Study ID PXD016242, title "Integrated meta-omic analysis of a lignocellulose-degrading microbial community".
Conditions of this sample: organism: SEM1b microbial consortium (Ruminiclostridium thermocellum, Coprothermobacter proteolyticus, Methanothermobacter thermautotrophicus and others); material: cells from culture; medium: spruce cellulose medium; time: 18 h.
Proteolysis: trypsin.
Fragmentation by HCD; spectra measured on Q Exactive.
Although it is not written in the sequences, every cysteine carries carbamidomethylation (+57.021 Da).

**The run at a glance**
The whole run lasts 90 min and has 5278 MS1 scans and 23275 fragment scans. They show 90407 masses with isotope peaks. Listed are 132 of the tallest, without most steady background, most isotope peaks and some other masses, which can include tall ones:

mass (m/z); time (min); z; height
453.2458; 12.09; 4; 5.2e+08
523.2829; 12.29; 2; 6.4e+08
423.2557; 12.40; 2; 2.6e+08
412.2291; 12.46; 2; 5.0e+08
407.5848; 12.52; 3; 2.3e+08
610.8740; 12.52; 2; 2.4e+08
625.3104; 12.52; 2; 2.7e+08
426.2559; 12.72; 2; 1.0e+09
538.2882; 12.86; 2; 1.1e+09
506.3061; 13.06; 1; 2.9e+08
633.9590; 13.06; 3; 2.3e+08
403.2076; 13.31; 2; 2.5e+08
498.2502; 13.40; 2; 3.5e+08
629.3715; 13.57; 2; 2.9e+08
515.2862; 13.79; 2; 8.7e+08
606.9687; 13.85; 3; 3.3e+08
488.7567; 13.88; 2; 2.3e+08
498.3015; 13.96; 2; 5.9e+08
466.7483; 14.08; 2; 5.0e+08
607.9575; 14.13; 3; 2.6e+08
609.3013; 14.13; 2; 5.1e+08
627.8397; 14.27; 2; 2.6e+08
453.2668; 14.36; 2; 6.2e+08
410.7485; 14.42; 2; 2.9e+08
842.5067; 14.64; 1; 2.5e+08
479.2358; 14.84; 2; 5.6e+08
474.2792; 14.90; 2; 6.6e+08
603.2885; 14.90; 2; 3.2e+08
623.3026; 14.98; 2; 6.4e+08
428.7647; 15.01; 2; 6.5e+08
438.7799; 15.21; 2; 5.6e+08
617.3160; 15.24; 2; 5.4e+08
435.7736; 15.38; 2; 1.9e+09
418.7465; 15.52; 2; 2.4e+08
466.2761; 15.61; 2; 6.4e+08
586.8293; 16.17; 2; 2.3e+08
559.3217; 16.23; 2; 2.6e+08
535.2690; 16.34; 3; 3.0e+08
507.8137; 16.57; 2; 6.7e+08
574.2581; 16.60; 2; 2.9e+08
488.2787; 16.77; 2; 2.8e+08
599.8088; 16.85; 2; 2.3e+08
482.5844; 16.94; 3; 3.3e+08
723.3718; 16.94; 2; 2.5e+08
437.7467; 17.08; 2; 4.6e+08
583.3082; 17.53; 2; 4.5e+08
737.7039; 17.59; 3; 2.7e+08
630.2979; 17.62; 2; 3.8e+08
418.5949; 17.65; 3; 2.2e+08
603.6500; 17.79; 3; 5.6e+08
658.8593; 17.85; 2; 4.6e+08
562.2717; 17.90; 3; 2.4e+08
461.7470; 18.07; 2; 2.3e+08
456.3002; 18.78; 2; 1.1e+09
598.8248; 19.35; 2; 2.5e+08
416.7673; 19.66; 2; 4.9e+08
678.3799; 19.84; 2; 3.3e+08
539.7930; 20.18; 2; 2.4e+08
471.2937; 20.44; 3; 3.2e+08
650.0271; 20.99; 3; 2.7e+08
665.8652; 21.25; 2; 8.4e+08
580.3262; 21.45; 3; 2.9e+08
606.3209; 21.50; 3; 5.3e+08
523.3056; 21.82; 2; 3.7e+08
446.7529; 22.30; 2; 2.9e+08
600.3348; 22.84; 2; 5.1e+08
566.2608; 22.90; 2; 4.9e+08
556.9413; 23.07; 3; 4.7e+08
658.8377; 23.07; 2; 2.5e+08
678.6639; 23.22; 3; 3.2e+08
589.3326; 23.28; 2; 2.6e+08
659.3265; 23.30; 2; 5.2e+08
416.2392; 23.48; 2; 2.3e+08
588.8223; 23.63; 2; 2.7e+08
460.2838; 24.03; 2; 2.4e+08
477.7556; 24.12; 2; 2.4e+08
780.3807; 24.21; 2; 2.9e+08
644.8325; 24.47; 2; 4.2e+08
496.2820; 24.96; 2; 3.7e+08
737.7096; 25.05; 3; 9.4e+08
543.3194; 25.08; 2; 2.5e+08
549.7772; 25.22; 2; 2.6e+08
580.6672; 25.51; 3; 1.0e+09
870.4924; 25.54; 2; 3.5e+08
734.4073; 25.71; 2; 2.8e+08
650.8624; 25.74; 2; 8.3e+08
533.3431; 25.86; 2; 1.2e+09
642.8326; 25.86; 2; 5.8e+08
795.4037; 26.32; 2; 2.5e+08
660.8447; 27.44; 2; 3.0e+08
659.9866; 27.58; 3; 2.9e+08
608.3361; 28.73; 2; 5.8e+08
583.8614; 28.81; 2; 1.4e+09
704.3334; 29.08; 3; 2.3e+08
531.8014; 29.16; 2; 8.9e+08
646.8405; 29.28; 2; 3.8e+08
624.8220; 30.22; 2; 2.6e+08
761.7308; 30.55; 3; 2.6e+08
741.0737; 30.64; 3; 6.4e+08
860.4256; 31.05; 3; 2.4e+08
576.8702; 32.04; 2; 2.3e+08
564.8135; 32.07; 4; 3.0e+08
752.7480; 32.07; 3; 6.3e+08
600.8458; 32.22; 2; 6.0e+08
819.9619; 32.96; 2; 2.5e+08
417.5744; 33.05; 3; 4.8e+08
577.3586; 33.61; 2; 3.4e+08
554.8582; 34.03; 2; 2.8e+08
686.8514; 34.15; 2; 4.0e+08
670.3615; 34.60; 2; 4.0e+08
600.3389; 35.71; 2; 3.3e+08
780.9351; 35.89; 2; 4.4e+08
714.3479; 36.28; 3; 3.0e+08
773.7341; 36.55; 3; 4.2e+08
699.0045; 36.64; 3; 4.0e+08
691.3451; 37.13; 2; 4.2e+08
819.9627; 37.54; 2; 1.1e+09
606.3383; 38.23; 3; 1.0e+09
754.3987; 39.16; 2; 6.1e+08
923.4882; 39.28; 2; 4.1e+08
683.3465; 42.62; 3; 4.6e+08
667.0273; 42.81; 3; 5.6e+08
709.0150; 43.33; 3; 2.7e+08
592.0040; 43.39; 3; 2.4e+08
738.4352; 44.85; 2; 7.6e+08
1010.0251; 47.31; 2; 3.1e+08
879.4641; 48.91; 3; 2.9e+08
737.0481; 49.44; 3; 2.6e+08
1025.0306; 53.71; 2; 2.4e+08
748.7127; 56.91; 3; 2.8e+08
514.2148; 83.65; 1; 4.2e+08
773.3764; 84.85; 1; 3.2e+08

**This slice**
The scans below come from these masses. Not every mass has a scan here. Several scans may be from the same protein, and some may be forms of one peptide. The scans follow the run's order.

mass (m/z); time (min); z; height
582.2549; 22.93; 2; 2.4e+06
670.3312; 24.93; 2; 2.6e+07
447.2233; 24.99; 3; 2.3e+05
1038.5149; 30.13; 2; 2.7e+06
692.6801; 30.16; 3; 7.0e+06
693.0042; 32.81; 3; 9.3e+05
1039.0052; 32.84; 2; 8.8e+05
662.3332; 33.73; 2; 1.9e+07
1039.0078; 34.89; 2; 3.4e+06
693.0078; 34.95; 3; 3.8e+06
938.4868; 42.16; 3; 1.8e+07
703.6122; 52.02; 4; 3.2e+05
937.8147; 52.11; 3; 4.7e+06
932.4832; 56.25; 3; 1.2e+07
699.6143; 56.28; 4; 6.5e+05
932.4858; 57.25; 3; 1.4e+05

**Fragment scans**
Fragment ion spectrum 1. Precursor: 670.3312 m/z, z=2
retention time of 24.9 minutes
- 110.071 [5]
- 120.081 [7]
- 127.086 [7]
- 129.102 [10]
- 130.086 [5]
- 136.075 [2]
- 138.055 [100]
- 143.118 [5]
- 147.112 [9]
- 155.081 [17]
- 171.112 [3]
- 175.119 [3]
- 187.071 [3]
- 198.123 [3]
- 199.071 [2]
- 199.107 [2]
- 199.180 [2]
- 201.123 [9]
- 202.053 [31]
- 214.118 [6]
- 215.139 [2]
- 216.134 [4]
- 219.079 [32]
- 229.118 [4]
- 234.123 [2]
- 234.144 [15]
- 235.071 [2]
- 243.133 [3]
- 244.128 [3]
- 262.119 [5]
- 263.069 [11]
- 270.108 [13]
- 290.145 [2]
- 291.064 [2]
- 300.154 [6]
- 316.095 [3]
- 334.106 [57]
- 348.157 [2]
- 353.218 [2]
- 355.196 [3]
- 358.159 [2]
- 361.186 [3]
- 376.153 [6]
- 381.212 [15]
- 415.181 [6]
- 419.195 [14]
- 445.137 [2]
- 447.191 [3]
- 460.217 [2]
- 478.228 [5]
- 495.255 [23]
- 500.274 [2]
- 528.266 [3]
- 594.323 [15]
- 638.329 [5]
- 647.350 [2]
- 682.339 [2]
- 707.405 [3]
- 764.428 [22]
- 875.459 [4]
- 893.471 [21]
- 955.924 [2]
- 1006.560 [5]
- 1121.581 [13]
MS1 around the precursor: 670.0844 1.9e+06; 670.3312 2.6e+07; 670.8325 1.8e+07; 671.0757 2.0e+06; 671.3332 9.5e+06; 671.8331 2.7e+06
Fragment assignments:
- y(1) +K, 147.112
- y(2) +S, 234.144
- y(3) +F, 381.212
- y(4) +N, 495.255
- y(5) +V, 594.323
- y(6) +I, 707.405
- y(7) +G, 764.428
- y(8) +E, 893.471
- y(9) +I, 1006.560
- y(10) +D, 1121.581
- b(2) +AM[+15.9949], 219.079
- b(3) +D, 334.106
- b(4) +I, 447.191
- y(1)-H2O, 129.102
- y(1)-NH3, 130.086
- y(2)-H2O, 216.134
- y(4)-NH3, 478.228
- y(8)-H2O, 875.459
- b(2)-CH4SO, 155.081
- b(3)-CH4SO, 270.108
- b(3)-H2O, 316.095
- b(7)-CH4SO, 682.339
- a(4), 419.195
- precursor-CH4SO++, 638.329
- internal GI-CO, 143.118
- internal GI, 171.112
- internal EG, 187.071
- internal DI-CO, 201.123
- internal VN, 214.118
- internal IE-CO, 215.139
- internal DI, 229.118
- internal NF-CO, 234.123
- internal IE, 243.133
- internal NF, 262.119
- internal M[+15.9949]D, 263.069
- internal IEG, 300.154
- internal DIE, 358.159
- internal VNF, 361.186
- internal M[+15.9949]DI, 376.153
- internal DIEG, 415.181
- immonium F, 120.081
First choice: AM[+15.9949]DIEGIVNFSK
Conf.: 99%

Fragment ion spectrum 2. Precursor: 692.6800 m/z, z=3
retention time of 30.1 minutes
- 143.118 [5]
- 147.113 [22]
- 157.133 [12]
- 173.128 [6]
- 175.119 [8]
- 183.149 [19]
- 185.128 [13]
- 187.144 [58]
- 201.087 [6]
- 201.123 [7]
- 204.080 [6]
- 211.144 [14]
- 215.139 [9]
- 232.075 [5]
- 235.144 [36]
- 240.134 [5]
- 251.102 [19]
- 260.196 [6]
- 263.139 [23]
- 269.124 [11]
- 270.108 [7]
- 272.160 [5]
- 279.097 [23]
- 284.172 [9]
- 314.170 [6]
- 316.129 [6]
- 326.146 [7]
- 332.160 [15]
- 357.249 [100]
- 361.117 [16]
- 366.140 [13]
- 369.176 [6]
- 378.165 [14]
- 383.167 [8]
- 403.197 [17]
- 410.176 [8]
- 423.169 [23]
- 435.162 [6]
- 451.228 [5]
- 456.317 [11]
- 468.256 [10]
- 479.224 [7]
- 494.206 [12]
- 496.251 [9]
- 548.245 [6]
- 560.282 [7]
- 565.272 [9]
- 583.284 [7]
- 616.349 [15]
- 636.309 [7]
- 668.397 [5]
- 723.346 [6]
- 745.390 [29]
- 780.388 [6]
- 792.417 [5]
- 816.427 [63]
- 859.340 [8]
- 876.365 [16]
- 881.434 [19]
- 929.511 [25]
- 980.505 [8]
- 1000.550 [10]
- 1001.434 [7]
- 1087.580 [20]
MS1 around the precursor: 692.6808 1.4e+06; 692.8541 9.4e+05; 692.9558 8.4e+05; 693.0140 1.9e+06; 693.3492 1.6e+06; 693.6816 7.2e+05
Fragment assignments:
- y(1) +K, 147.113
- y(2) +I, 260.196
- y(3) +P, 357.249
- y(4) +V, 456.317
- y(5) +C, 616.349
- y(6) +E, 745.390
- y(7) +A, 816.427
- y(8) +I, 929.511
- y(9) +A, 1000.550
- y(10) +S, 1087.580
- b(2) +VY, 263.139
- b(3) +C, 423.169
- b(4) +A, 494.206
- b(9), 876.365
- b(9)-NH3, 859.340
- a(2), 235.144
- internal AI-CO, 157.133
- internal IS-CO, 173.128
- internal PI-CO, 183.149
- internal AI, 185.128
- internal AE, 201.087
- internal IS, 201.123
- internal CA-CO, 204.080
- internal PI, 211.144
- internal CA, 232.075
- internal PGN, 269.124
- internal ISA, 272.160
- internal IAE, 314.170
- internal PGNG, 326.146
- internal AEC, 361.117
- internal PGNGG, 383.167
- internal PGNGGI, 496.251
First choice: VYCAPGNGGISAIAECVPIK
Conf.: 99%

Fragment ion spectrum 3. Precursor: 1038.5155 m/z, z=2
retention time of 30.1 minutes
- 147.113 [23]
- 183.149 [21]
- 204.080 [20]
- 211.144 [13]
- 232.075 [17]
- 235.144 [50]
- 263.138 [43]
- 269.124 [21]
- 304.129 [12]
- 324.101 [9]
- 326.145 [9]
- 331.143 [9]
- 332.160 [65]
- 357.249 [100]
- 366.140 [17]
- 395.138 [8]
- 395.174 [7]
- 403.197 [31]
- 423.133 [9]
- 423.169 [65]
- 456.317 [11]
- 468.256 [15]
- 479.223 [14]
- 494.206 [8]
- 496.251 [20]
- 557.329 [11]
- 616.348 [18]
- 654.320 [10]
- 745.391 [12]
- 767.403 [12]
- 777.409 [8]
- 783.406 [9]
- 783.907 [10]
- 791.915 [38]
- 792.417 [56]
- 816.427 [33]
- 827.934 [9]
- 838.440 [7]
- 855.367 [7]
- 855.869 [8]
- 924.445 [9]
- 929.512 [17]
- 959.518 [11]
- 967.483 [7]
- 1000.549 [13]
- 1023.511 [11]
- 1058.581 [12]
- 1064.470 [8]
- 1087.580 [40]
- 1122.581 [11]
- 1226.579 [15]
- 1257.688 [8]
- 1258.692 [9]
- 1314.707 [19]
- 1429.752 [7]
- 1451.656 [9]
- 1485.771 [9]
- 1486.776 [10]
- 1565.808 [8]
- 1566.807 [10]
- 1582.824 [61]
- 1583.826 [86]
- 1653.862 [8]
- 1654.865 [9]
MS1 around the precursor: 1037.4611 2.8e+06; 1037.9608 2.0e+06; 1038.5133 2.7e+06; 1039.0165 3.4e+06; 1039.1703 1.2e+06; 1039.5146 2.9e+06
The same neutral mass as scan 2, at another charge and at about the same time. Recurring here: scan 2's y(3), y(4), y(5), y(6), y(7), y(8), y(9) and y(10).
Fragment assignments:
- y(1) +K, 147.113
- y(3) +PI, 357.249
- y(4) +V, 456.317
- y(5) +C, 616.348
- y(6) +E, 745.391
- y(7) +A, 816.427
- y(8) +I, 929.512
- y(9) +A, 1000.549
- y(10) +S, 1087.580
- y(12) +GI, 1257.688
- y(13) +G, 1314.707
- y(15) +GN, 1485.771
- y(16) +P, 1582.824
- y(16)++, 791.915
- y(17) +A, 1653.862
- b(2) +VY, 263.138
- b(3) +C, 423.169
- b(4) +A, 494.206
- y(16)-NH3, 1565.808
- y(16)-NH3++, 783.406
- a(2), 235.144
- a(3), 395.174
- internal PI-CO, 183.149
- internal CA-CO, 204.080
- internal PI, 211.144
- internal CA, 232.075
- internal PGN, 269.124
- internal YC, 324.101
- internal PGNG, 326.145
- internal YCA, 395.138
- y(16)-NH3++ isotope, 783.907
- y(16)++ isotope, 792.417
- y(12) isotope, 1258.692
- y(15) isotope, 1486.776
- y(16)-NH3 isotope, 1566.807
- y(16) isotope, 1583.826
- y(17) isotope, 1654.865
First choice: VYCAPGNGGISAIAECVPIK
Conf.: 99%
Looks chimeric with: KYGFFEEYKTDDADVAIVVM[+15.9949]NSTAGTVK (3+, m/z 1038.84): b(4) 496.251, y(8) 777.409, y(9) 924.445, y(10) 1023.511, b(8) 1064.470, y(11) 1122.581

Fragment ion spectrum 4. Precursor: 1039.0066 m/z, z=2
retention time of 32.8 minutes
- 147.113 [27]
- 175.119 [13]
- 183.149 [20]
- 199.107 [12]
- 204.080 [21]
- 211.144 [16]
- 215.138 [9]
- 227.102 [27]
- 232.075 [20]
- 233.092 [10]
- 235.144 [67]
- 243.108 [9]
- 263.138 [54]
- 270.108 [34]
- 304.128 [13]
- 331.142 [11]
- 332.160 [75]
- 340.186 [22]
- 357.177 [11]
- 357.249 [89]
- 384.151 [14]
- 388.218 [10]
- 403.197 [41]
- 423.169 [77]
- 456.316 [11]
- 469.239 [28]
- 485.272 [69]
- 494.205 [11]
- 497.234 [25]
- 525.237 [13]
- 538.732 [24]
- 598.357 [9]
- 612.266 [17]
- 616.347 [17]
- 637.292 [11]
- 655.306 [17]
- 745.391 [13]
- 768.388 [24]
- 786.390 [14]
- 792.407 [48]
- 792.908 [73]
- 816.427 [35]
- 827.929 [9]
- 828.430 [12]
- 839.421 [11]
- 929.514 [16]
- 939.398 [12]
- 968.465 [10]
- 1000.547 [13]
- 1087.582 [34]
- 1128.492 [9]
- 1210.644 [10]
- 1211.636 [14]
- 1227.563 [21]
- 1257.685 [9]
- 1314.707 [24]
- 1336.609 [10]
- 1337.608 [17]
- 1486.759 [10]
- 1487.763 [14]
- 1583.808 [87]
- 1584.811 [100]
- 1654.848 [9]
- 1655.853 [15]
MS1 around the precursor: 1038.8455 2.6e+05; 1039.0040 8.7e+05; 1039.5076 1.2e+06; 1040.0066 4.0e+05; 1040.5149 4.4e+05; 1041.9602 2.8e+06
Compared with scan 2, this peptide measures about 0.98 Da heavier. Shared peaks include that scan's y(3), y(4), y(5), y(6), y(7), y(8), y(9) and y(10).
Fragment assignments:
- y(1) +K, 147.113
- y(3) +PI, 357.249
- y(4) +V, 456.316
- y(5) +C, 616.347
- y(6) +E, 745.391
- y(7) +A, 816.427
- y(8) +I, 929.514
- y(9) +A, 1000.547
- y(10) +S, 1087.582
- y(12) +GI, 1257.685
- y(13) +G, 1314.707
- y(15) +GN[+0.9840], 1486.759
- y(16) +P, 1583.808
- y(16)++, 792.407
- y(17) +A, 1654.848
- y(17)++, 827.929
- b(2) +VY, 263.138
- b(3) +C, 423.169
- b(4) +A, 494.205
- a(2), 235.144
- internal PI-CO, 183.149
- internal CA-CO, 204.080
- internal PI, 211.144
- internal CA, 232.075
- internal PGN[+0.9840], 270.108
- internal PGN[+0.9840]GG, 384.151
- internal PGN[+0.9840]GGI, 497.234
- y(16)++ isotope, 792.908
- y(17)++ isotope, 828.430
- y(15) isotope, 1487.763
- y(16) isotope, 1584.811
- y(17) isotope, 1655.853
First choice: VYCAPGN[+0.9840]GGISAIAECVPIK
Conf.: 98%

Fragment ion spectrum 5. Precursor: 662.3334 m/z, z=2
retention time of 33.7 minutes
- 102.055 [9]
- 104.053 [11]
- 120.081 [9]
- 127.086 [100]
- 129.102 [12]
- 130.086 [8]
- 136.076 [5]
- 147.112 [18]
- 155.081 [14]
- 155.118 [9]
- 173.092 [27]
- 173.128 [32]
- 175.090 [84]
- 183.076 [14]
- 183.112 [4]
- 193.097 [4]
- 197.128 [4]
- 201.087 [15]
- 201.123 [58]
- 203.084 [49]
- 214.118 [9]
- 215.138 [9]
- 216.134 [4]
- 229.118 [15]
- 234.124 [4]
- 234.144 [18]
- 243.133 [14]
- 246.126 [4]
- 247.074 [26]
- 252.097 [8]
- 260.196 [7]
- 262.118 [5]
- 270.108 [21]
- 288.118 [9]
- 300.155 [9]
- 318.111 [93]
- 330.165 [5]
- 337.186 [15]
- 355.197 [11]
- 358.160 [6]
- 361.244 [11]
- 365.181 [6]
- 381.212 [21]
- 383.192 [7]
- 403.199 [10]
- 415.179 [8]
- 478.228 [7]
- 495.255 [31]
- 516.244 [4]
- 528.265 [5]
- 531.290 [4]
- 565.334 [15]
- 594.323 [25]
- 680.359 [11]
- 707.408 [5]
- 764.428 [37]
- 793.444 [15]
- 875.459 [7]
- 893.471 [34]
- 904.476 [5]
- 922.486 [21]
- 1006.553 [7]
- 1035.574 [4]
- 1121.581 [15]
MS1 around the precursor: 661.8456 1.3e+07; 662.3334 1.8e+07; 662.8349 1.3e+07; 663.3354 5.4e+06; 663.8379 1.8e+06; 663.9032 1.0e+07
Compared with scan 1, the neutral mass is about 16.00 Da lighter. Recurring here: that scan's y(3), y(4), y(5), y(6), y(7), y(8), y(9) and y(10). Shifted by that mass: that scan's b(2) to 203.084, b(3) to 318.111.
Fragment assignments:
- y(1) +K, 147.112
- y(2) +S, 234.144
- y(3) +F, 381.212
- y(4) +N, 495.255
- y(5) +V, 594.323
- y(6) +I, 707.408
- y(7) +G, 764.428
- y(8) +E, 893.471
- y(9) +I, 1006.553
- y(10) +D, 1121.581
- b(2) +AM, 203.084
- b(3) +D, 318.111
- y(1)-H2O, 129.102
- y(1)-NH3, 130.086
- y(2)-H2O, 216.134
- y(4)-NH3, 478.228
- y(8)-H2O, 875.459
- a(2), 175.090
- internal DI-CO, 201.123
- internal VN, 214.118
- internal IE-CO, 215.138
- internal DI, 229.118
- internal NF-CO, 234.124
- internal IE, 243.133
- internal MD, 247.074
- internal NF, 262.118
- internal IEG, 300.155
- internal DIE, 358.160
- internal DIEG, 415.179
- immonium E, 102.055
- immonium M, 104.053
- immonium F, 120.081
First choice: AMDIEGIVNFSK
Conf.: 99%
Looks chimeric with: EASIELDGFTLK (2+, m/z 661.85): b(2) 201.087, y(2) 260.196, b(3) 288.118, y(3) 361.244, y(5) 565.334, y(6) 680.359, y(7) 793.444, y(8) 922.486, y(9) 1035.574

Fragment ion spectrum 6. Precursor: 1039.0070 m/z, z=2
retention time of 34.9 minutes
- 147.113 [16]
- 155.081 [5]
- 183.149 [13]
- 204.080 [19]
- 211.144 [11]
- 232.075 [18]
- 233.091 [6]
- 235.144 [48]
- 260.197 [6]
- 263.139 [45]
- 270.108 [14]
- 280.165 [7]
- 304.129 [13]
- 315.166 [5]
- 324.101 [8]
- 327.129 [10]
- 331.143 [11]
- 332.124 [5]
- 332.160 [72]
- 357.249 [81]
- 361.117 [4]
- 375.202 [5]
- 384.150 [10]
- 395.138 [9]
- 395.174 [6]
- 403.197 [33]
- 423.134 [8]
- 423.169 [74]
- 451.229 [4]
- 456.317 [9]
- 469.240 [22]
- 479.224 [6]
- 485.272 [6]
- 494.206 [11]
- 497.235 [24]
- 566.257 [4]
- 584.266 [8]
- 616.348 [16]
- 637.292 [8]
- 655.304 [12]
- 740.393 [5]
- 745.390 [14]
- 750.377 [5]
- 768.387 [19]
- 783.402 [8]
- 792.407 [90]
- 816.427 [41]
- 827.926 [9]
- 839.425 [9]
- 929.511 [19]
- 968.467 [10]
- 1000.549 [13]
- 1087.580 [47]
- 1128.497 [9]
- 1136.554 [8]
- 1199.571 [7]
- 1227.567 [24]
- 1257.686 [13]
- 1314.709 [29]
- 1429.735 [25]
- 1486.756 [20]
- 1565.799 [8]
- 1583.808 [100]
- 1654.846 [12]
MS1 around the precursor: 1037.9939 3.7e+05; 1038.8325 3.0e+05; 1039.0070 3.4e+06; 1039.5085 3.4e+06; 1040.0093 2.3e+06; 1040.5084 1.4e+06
The same precursor as scan 4, but 2 min later. The peaks in common include scan 4's y(10), y(12), y(13), y(15), y(16), y(16)++, y(17) and y(17)++.
Fragment assignments:
- y(1) +K, 147.113
- y(2) +I, 260.197
- y(3) +P, 357.249
- y(4) +V, 456.317
- y(5) +C, 616.348
- y(6) +E, 745.390
- y(7) +A, 816.427
- y(8) +I, 929.511
- y(9) +A, 1000.549
- y(10) +S, 1087.580
- y(12) +GI, 1257.686
- y(13) +G, 1314.709
- y(14) +N[+0.9840], 1429.735
- y(15) +G, 1486.756
- y(16) +P, 1583.808
- y(16)++, 792.407
- y(17) +A, 1654.846
- y(17)++, 827.926
- b(2) +VY, 263.139
- b(3) +C, 423.169
- b(4) +A, 494.206
- y(16)-H2O, 1565.799
- y(16)-H2O++, 783.402
- a(2), 235.144
- a(3), 395.174
- internal PG, 155.081
- internal PI-CO, 183.149
- internal CA-CO, 204.080
- internal PI, 211.144
- internal CA, 232.075
- internal PGN[+0.9840], 270.108
- internal GGIS, 315.166
- internal YC, 324.101
- internal PGN[+0.9840]G, 327.129
- internal AEC, 361.117
- internal PGN[+0.9840]GG, 384.150
- internal YCA, 395.138
- internal PGN[+0.9840]GGI, 497.235
First choice: VYCAPGN[+0.9840]GGISAIAECVPIK
Conf.: 99%

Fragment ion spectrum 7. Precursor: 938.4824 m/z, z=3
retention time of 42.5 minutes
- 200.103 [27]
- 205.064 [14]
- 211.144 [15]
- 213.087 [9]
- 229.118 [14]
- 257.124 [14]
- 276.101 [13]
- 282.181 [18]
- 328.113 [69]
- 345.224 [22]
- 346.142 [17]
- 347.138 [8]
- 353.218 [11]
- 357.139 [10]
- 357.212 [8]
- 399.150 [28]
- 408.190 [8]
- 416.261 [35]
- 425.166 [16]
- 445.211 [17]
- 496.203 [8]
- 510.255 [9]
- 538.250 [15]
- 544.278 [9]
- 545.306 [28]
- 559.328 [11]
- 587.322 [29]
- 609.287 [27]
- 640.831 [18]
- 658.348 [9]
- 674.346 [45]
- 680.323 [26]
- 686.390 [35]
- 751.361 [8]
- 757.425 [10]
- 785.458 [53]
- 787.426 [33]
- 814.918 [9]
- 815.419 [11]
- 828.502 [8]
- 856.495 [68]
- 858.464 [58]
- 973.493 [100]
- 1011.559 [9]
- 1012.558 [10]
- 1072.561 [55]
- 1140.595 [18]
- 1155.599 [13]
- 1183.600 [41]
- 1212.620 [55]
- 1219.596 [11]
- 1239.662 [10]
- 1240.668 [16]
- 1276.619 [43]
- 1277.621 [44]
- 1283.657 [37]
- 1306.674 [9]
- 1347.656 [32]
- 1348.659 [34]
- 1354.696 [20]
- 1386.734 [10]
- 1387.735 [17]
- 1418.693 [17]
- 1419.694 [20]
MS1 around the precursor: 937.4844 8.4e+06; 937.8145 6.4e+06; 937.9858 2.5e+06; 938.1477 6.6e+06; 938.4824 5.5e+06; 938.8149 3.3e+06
Fragment assignments:
- y(3) +GIR, 345.224
- y(4) +A, 416.261
- y(5) +E, 545.306
- y(6) +E, 674.346
- y(7) +L, 787.426
- y(8) +A, 858.464
- y(9) +D, 973.493
- y(10) +V, 1072.561
- y(11) +M[+15.9949], 1219.596
- y(12) +G, 1276.619
- y(13) +A, 1347.656
- y(14) +A, 1418.693
- y(16)++ +PL, 814.918
- b(3) +KID, 357.212
- b(5) +MV, 587.322
- b(6) +V, 686.390
- b(7) +V, 785.458
- b(8) +A, 856.495
- b(11) +PDD, 1183.600
- b(12)++ +P, 640.831
- y(12)-CH4SO, 1212.620
- y(13)-CH4SO, 1283.657
- y(14)-CH4SO, 1354.696
- a(5), 559.328
- a(8), 828.502
- a(11), 1155.599
- internal AAG, 200.103
- internal GM[+15.9949], 205.064
- internal PL, 211.144
- internal PD, 213.087
- internal ID, 229.118
- internal AGM[+15.9949], 276.101
- internal PLA, 282.181
- internal PDD, 328.113
- internal DMV, 346.142
- internal AAGM[+15.9949], 347.138
- internal PLAA, 353.218
- internal APDD, 399.150
- internal PDDP, 425.166
- internal DMVV, 445.211
- internal PDDPL, 538.250
- internal PDDPLA, 609.287
- y(16)++ isotope, 815.419
- y(12) isotope, 1277.621
- y(13) isotope, 1348.659
- y(14) isotope, 1419.694
First choice: KIDMVVVAPDDPLAAGM[+15.9949]VDALEEAGIR as its M+2 isotope
Conf.: 99%

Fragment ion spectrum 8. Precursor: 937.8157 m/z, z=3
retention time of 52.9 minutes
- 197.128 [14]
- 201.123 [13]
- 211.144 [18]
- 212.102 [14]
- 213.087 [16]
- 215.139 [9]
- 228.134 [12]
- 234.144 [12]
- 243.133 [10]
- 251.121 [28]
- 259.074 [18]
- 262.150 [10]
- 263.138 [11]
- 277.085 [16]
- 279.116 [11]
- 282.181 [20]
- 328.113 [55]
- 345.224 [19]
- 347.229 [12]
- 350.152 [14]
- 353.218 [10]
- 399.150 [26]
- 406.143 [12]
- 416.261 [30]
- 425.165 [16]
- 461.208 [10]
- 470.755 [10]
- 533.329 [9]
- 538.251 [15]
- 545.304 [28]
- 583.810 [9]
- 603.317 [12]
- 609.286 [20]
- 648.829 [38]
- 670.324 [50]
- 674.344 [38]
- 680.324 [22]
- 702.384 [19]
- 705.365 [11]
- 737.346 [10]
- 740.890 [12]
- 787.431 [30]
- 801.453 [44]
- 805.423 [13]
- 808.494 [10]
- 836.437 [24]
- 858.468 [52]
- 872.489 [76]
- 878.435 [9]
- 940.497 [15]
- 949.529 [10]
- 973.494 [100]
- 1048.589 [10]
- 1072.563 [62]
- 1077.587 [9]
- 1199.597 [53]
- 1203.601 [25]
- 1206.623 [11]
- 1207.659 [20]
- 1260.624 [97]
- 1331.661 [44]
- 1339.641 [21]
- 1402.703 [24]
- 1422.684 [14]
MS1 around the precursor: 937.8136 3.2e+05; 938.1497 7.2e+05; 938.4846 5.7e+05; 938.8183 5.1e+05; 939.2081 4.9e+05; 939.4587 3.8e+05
Fragment assignments:
- y(3) +GIR, 345.224
- y(4) +A, 416.261
- y(5) +E, 545.304
- y(6) +E, 674.344
- y(7) +L, 787.431
- y(8) +A, 858.468
- y(9) +D, 973.494
- y(10) +V, 1072.563
- y(11) +M, 1203.601
- y(12) +G, 1260.624
- y(13) +A, 1331.661
- y(14) +A, 1402.703
- b(5), 603.317
- b(6) +V, 702.384
- b(7) +V, 801.453
- b(8) +A, 872.489
- b(11) +PDD, 1199.597
- b(12)++ +P, 648.829
- b(13)++ +L, 705.365
- b(14)++ +A, 740.890
- b(8)-CH4SO, 808.494
- internal PL, 211.144
- internal PD, 213.087
- internal LE-CO, 215.139
- internal LE, 243.133
- internal PLA, 282.181
- internal PDD, 328.113
- internal PLAA, 353.218
- internal APDD, 399.150
- internal PDDP, 425.165
- internal DM[+15.9949]VV, 461.208
- internal PDDPL, 538.251
- internal PDDPLA, 609.286
First choice: KIDM[+15.9949]VVVAPDDPLAAGMVDALEEAGIR
Conf.: 99%

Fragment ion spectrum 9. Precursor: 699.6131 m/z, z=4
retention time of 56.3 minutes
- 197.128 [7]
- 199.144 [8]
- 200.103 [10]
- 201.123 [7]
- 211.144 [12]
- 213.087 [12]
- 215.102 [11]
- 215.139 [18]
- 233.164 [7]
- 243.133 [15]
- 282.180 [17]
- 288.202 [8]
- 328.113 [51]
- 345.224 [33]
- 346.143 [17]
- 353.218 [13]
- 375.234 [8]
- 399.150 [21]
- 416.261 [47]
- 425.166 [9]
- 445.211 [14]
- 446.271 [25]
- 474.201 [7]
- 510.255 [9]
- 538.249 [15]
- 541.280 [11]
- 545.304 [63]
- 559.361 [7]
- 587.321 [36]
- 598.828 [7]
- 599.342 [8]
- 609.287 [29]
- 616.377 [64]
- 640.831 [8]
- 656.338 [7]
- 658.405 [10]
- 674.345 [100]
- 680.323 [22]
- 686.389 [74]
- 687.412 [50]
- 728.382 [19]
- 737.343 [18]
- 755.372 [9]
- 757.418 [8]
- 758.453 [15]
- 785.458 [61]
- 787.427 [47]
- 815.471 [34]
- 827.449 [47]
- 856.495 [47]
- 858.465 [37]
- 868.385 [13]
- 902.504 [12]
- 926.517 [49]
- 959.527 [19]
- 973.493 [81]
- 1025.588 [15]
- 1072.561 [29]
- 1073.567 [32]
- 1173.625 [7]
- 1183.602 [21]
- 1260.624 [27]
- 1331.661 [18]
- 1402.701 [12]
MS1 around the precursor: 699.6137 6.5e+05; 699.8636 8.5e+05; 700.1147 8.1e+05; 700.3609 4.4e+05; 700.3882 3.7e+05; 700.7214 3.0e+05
Relative to scan 8, this peptide measures about 16.00 Da lighter. Shared peaks include scan 8's y(6), y(7), y(8), y(9), y(10), y(12), y(13) and y(14). Moved by the same mass: that scan's b(5) to 587.321, b(6) to 686.389, b(7) to 785.458, b(8) to 856.495, b(11) to 1183.602.
Fragment assignments:
- y(2) +IR, 288.202
- y(3) +G, 345.224
- y(4) +A, 416.261
- y(5) +E, 545.304
- y(6) +E, 674.345
- y(7) +L, 787.427
- y(8) +A, 858.465
- y(9) +D, 973.493
- y(10) +V, 1072.561
- y(12) +GM, 1260.624
- y(13) +A, 1331.661
- y(14) +A, 1402.701
- b(5), 587.321
- b(6) +V, 686.389
- b(7) +V, 785.458
- b(8) +A, 856.495
- b(11) +PDD, 1183.602
- b(12)++ +P, 640.831
- y(6)-H2O, 656.338
- internal VV, 199.144
- internal AAG, 200.103
- internal PL, 211.144
- internal PD, 213.087
- internal VD, 215.102
- internal LE-CO, 215.139
- internal LE, 243.133
- internal PLA, 282.180
- internal PDD, 328.113
- internal DMV, 346.143
- internal PLAA, 353.218
- internal APDD, 399.150
- internal PDDP, 425.166
- internal DMVV, 445.211
- internal PDDPL, 538.249
- internal PLAAGM, 541.280
- internal PDDPLA, 609.287
- y(10) isotope, 1073.567
First choice: KIDMVVVAPDDPLAAGMVDALEEAGIR
Conf.: 99%

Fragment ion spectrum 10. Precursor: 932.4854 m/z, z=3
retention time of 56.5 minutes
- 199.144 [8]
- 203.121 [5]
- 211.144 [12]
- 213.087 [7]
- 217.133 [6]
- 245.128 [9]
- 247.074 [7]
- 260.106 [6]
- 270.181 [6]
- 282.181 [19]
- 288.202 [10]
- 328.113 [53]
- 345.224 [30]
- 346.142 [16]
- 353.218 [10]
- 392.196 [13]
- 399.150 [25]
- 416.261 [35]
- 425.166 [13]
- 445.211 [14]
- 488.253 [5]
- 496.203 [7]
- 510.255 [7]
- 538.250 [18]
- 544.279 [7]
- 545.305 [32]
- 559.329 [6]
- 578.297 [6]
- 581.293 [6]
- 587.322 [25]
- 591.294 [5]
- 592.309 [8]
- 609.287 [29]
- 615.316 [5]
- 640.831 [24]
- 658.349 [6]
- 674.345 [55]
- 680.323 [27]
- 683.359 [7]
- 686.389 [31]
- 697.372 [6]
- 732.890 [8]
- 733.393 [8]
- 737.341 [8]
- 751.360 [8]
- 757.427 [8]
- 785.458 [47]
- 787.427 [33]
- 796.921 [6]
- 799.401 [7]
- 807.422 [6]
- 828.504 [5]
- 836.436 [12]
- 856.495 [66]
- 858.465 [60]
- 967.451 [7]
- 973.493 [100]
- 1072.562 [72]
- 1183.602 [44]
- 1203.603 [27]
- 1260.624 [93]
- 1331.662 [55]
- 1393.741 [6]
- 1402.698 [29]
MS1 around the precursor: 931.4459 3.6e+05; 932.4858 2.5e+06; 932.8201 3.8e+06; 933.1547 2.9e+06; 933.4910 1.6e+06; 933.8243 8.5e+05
The same neutral mass as scan 9, at another charge and at about the same time. Recurring here: that scan's y(6), y(7), y(8), y(9), y(10), y(12), y(13) and y(14).
Fragment assignments:
- y(2) +IR, 288.202
- y(3) +G, 345.224
- y(4) +A, 416.261
- y(5) +E, 545.305
- y(6) +E, 674.345
- y(7) +L, 787.427
- y(8) +A, 858.465
- y(9) +D, 973.493
- y(10) +V, 1072.562
- y(11) +M, 1203.603
- y(12) +G, 1260.624
- y(13) +A, 1331.662
- y(14) +A, 1402.698
- b(4), 488.253
- b(5) +V, 587.322
- b(6) +V, 686.389
- b(7) +V, 785.458
- b(8) +A, 856.495
- b(11) +PDD, 1183.602
- b(11)++, 592.309
- b(12)++ +P, 640.831
- b(13) +L, 1393.741
- b(13)++, 697.372
- b(14)++ +A, 732.890
- b(16)++ +AG, 796.921
- a(5), 559.329
- a(8), 828.504
- internal VV, 199.144
- internal PL, 211.144
- internal PD, 213.087
- internal DM, 247.074
- internal AGM, 260.106
- internal VVA, 270.181
- internal PLA, 282.181
- internal PDD, 328.113
- internal DMV, 346.142
- internal PLAA, 353.218
- internal APDD, 399.150
- internal PDDP, 425.166
- internal DMVV, 445.211
- internal PDDPL, 538.250
- internal PDDPLA, 609.287
- b(14)++ isotope, 733.393
First choice: KIDMVVVAPDDPLAAGMVDALEEAGIR
Conf.: 99%

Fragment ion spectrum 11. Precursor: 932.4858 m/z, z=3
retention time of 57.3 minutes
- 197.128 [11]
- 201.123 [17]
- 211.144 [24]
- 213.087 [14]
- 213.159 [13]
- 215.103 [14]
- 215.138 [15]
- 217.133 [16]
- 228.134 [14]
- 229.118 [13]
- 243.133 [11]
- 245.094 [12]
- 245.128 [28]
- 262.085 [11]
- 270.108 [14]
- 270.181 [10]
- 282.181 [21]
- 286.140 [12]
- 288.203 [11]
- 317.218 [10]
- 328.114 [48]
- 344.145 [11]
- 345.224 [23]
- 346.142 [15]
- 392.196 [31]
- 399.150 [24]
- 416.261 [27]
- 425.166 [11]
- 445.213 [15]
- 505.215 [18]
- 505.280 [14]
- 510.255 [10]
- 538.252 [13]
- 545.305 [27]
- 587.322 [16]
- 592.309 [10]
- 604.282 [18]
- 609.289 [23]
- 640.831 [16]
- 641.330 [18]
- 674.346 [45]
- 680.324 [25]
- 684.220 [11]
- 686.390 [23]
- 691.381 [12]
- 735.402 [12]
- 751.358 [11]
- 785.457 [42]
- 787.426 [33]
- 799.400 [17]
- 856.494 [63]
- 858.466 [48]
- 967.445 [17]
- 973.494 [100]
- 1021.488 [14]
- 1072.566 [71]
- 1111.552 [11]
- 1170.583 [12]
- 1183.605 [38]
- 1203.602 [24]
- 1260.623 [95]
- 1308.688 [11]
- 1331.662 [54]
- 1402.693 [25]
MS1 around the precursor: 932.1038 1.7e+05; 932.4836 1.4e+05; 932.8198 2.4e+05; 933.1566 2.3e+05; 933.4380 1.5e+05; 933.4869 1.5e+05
The same precursor as scan 10. The peaks in common include that scan's y(7), y(8), y(9), y(10), y(11), y(12), y(13) and y(14).
Fragment assignments:
- y(2) +IR, 288.203
- y(3) +G, 345.224
- y(4) +A, 416.261
- y(5) +E, 545.305
- y(6) +E, 674.346
- y(7) +L, 787.426
- y(8) +A, 858.466
- y(9) +D, 973.494
- y(10) +V, 1072.566
- y(11) +M, 1203.602
- y(12) +G, 1260.623
- y(13) +A, 1331.662
- y(14) +A, 1402.693
- b(5), 587.322
- b(6) +V, 686.390
- b(7) +V, 785.457
- b(8) +A, 856.494
- b(11) +PDD, 1183.605
- b(11)++, 592.309
- b(12)++ +P, 640.831
- internal ID-CO, 201.123
- internal PL, 211.144
- internal PD, 213.087
- internal VD, 215.103
- internal LE-CO, 215.138
- internal ID, 229.118
- internal LE, 243.133
- internal VVA, 270.181
- internal PLA, 282.181
- internal VDA, 286.140
- internal PDD, 328.114
- internal DMV, 346.142
- internal APDD, 399.150
- internal PDDP, 425.166
- internal DMVV, 445.213
- internal PDDPL, 538.252
- internal PDDPLA, 609.289
- b(12)++ isotope, 641.330
First choice: KIDMVVVAPDDPLAAGMVDALEEAGIR
Conf.: 99%

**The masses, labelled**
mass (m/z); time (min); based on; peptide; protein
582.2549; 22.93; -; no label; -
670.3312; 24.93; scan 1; AM[+15.9949]DIEGIVNFSK; purD
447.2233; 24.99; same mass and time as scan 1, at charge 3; AM[+15.9949]DIEGIVNFSK; purD
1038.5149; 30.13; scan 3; VYCAPGNGGISAIAECVPIK; purD
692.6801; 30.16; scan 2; VYCAPGNGGISAIAECVPIK; purD
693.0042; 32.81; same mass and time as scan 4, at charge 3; VYCAPGN[+0.9840]GGISAIAECVPIK; purD
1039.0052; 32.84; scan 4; VYCAPGN[+0.9840]GGISAIAECVPIK; purD
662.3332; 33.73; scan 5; AMDIEGIVNFSK; purD
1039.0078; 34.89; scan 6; VYCAPGN[+0.9840]GGISAIAECVPIK; purD
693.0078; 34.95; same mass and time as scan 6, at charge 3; VYCAPGN[+0.9840]GGISAIAECVPIK; purD
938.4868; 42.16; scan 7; KIDMVVVAPDDPLAAGM[+15.9949]VDALEEAGIR as its M+2 isotope; purD
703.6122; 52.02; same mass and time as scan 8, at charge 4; KIDM[+15.9949]VVVAPDDPLAAGMVDALEEAGIR; purD
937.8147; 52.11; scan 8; KIDM[+15.9949]VVVAPDDPLAAGMVDALEEAGIR; purD
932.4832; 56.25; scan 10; KIDMVVVAPDDPLAAGMVDALEEAGIR; purD
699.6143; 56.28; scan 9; KIDMVVVAPDDPLAAGMVDALEEAGIR; purD
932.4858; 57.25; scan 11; KIDMVVVAPDDPLAAGMVDALEEAGIR; purD

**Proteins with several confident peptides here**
- Scans 1, 2, 3, 4, 5, 6, 7, 8, 9, 10 and 11: 3 peptides of Phosphoribosylamine--glycine ligase (purD, A3DEU8, Acetivibrio thermocellus). These scans cover residues 28-59 and 62-88 of its 419 residues.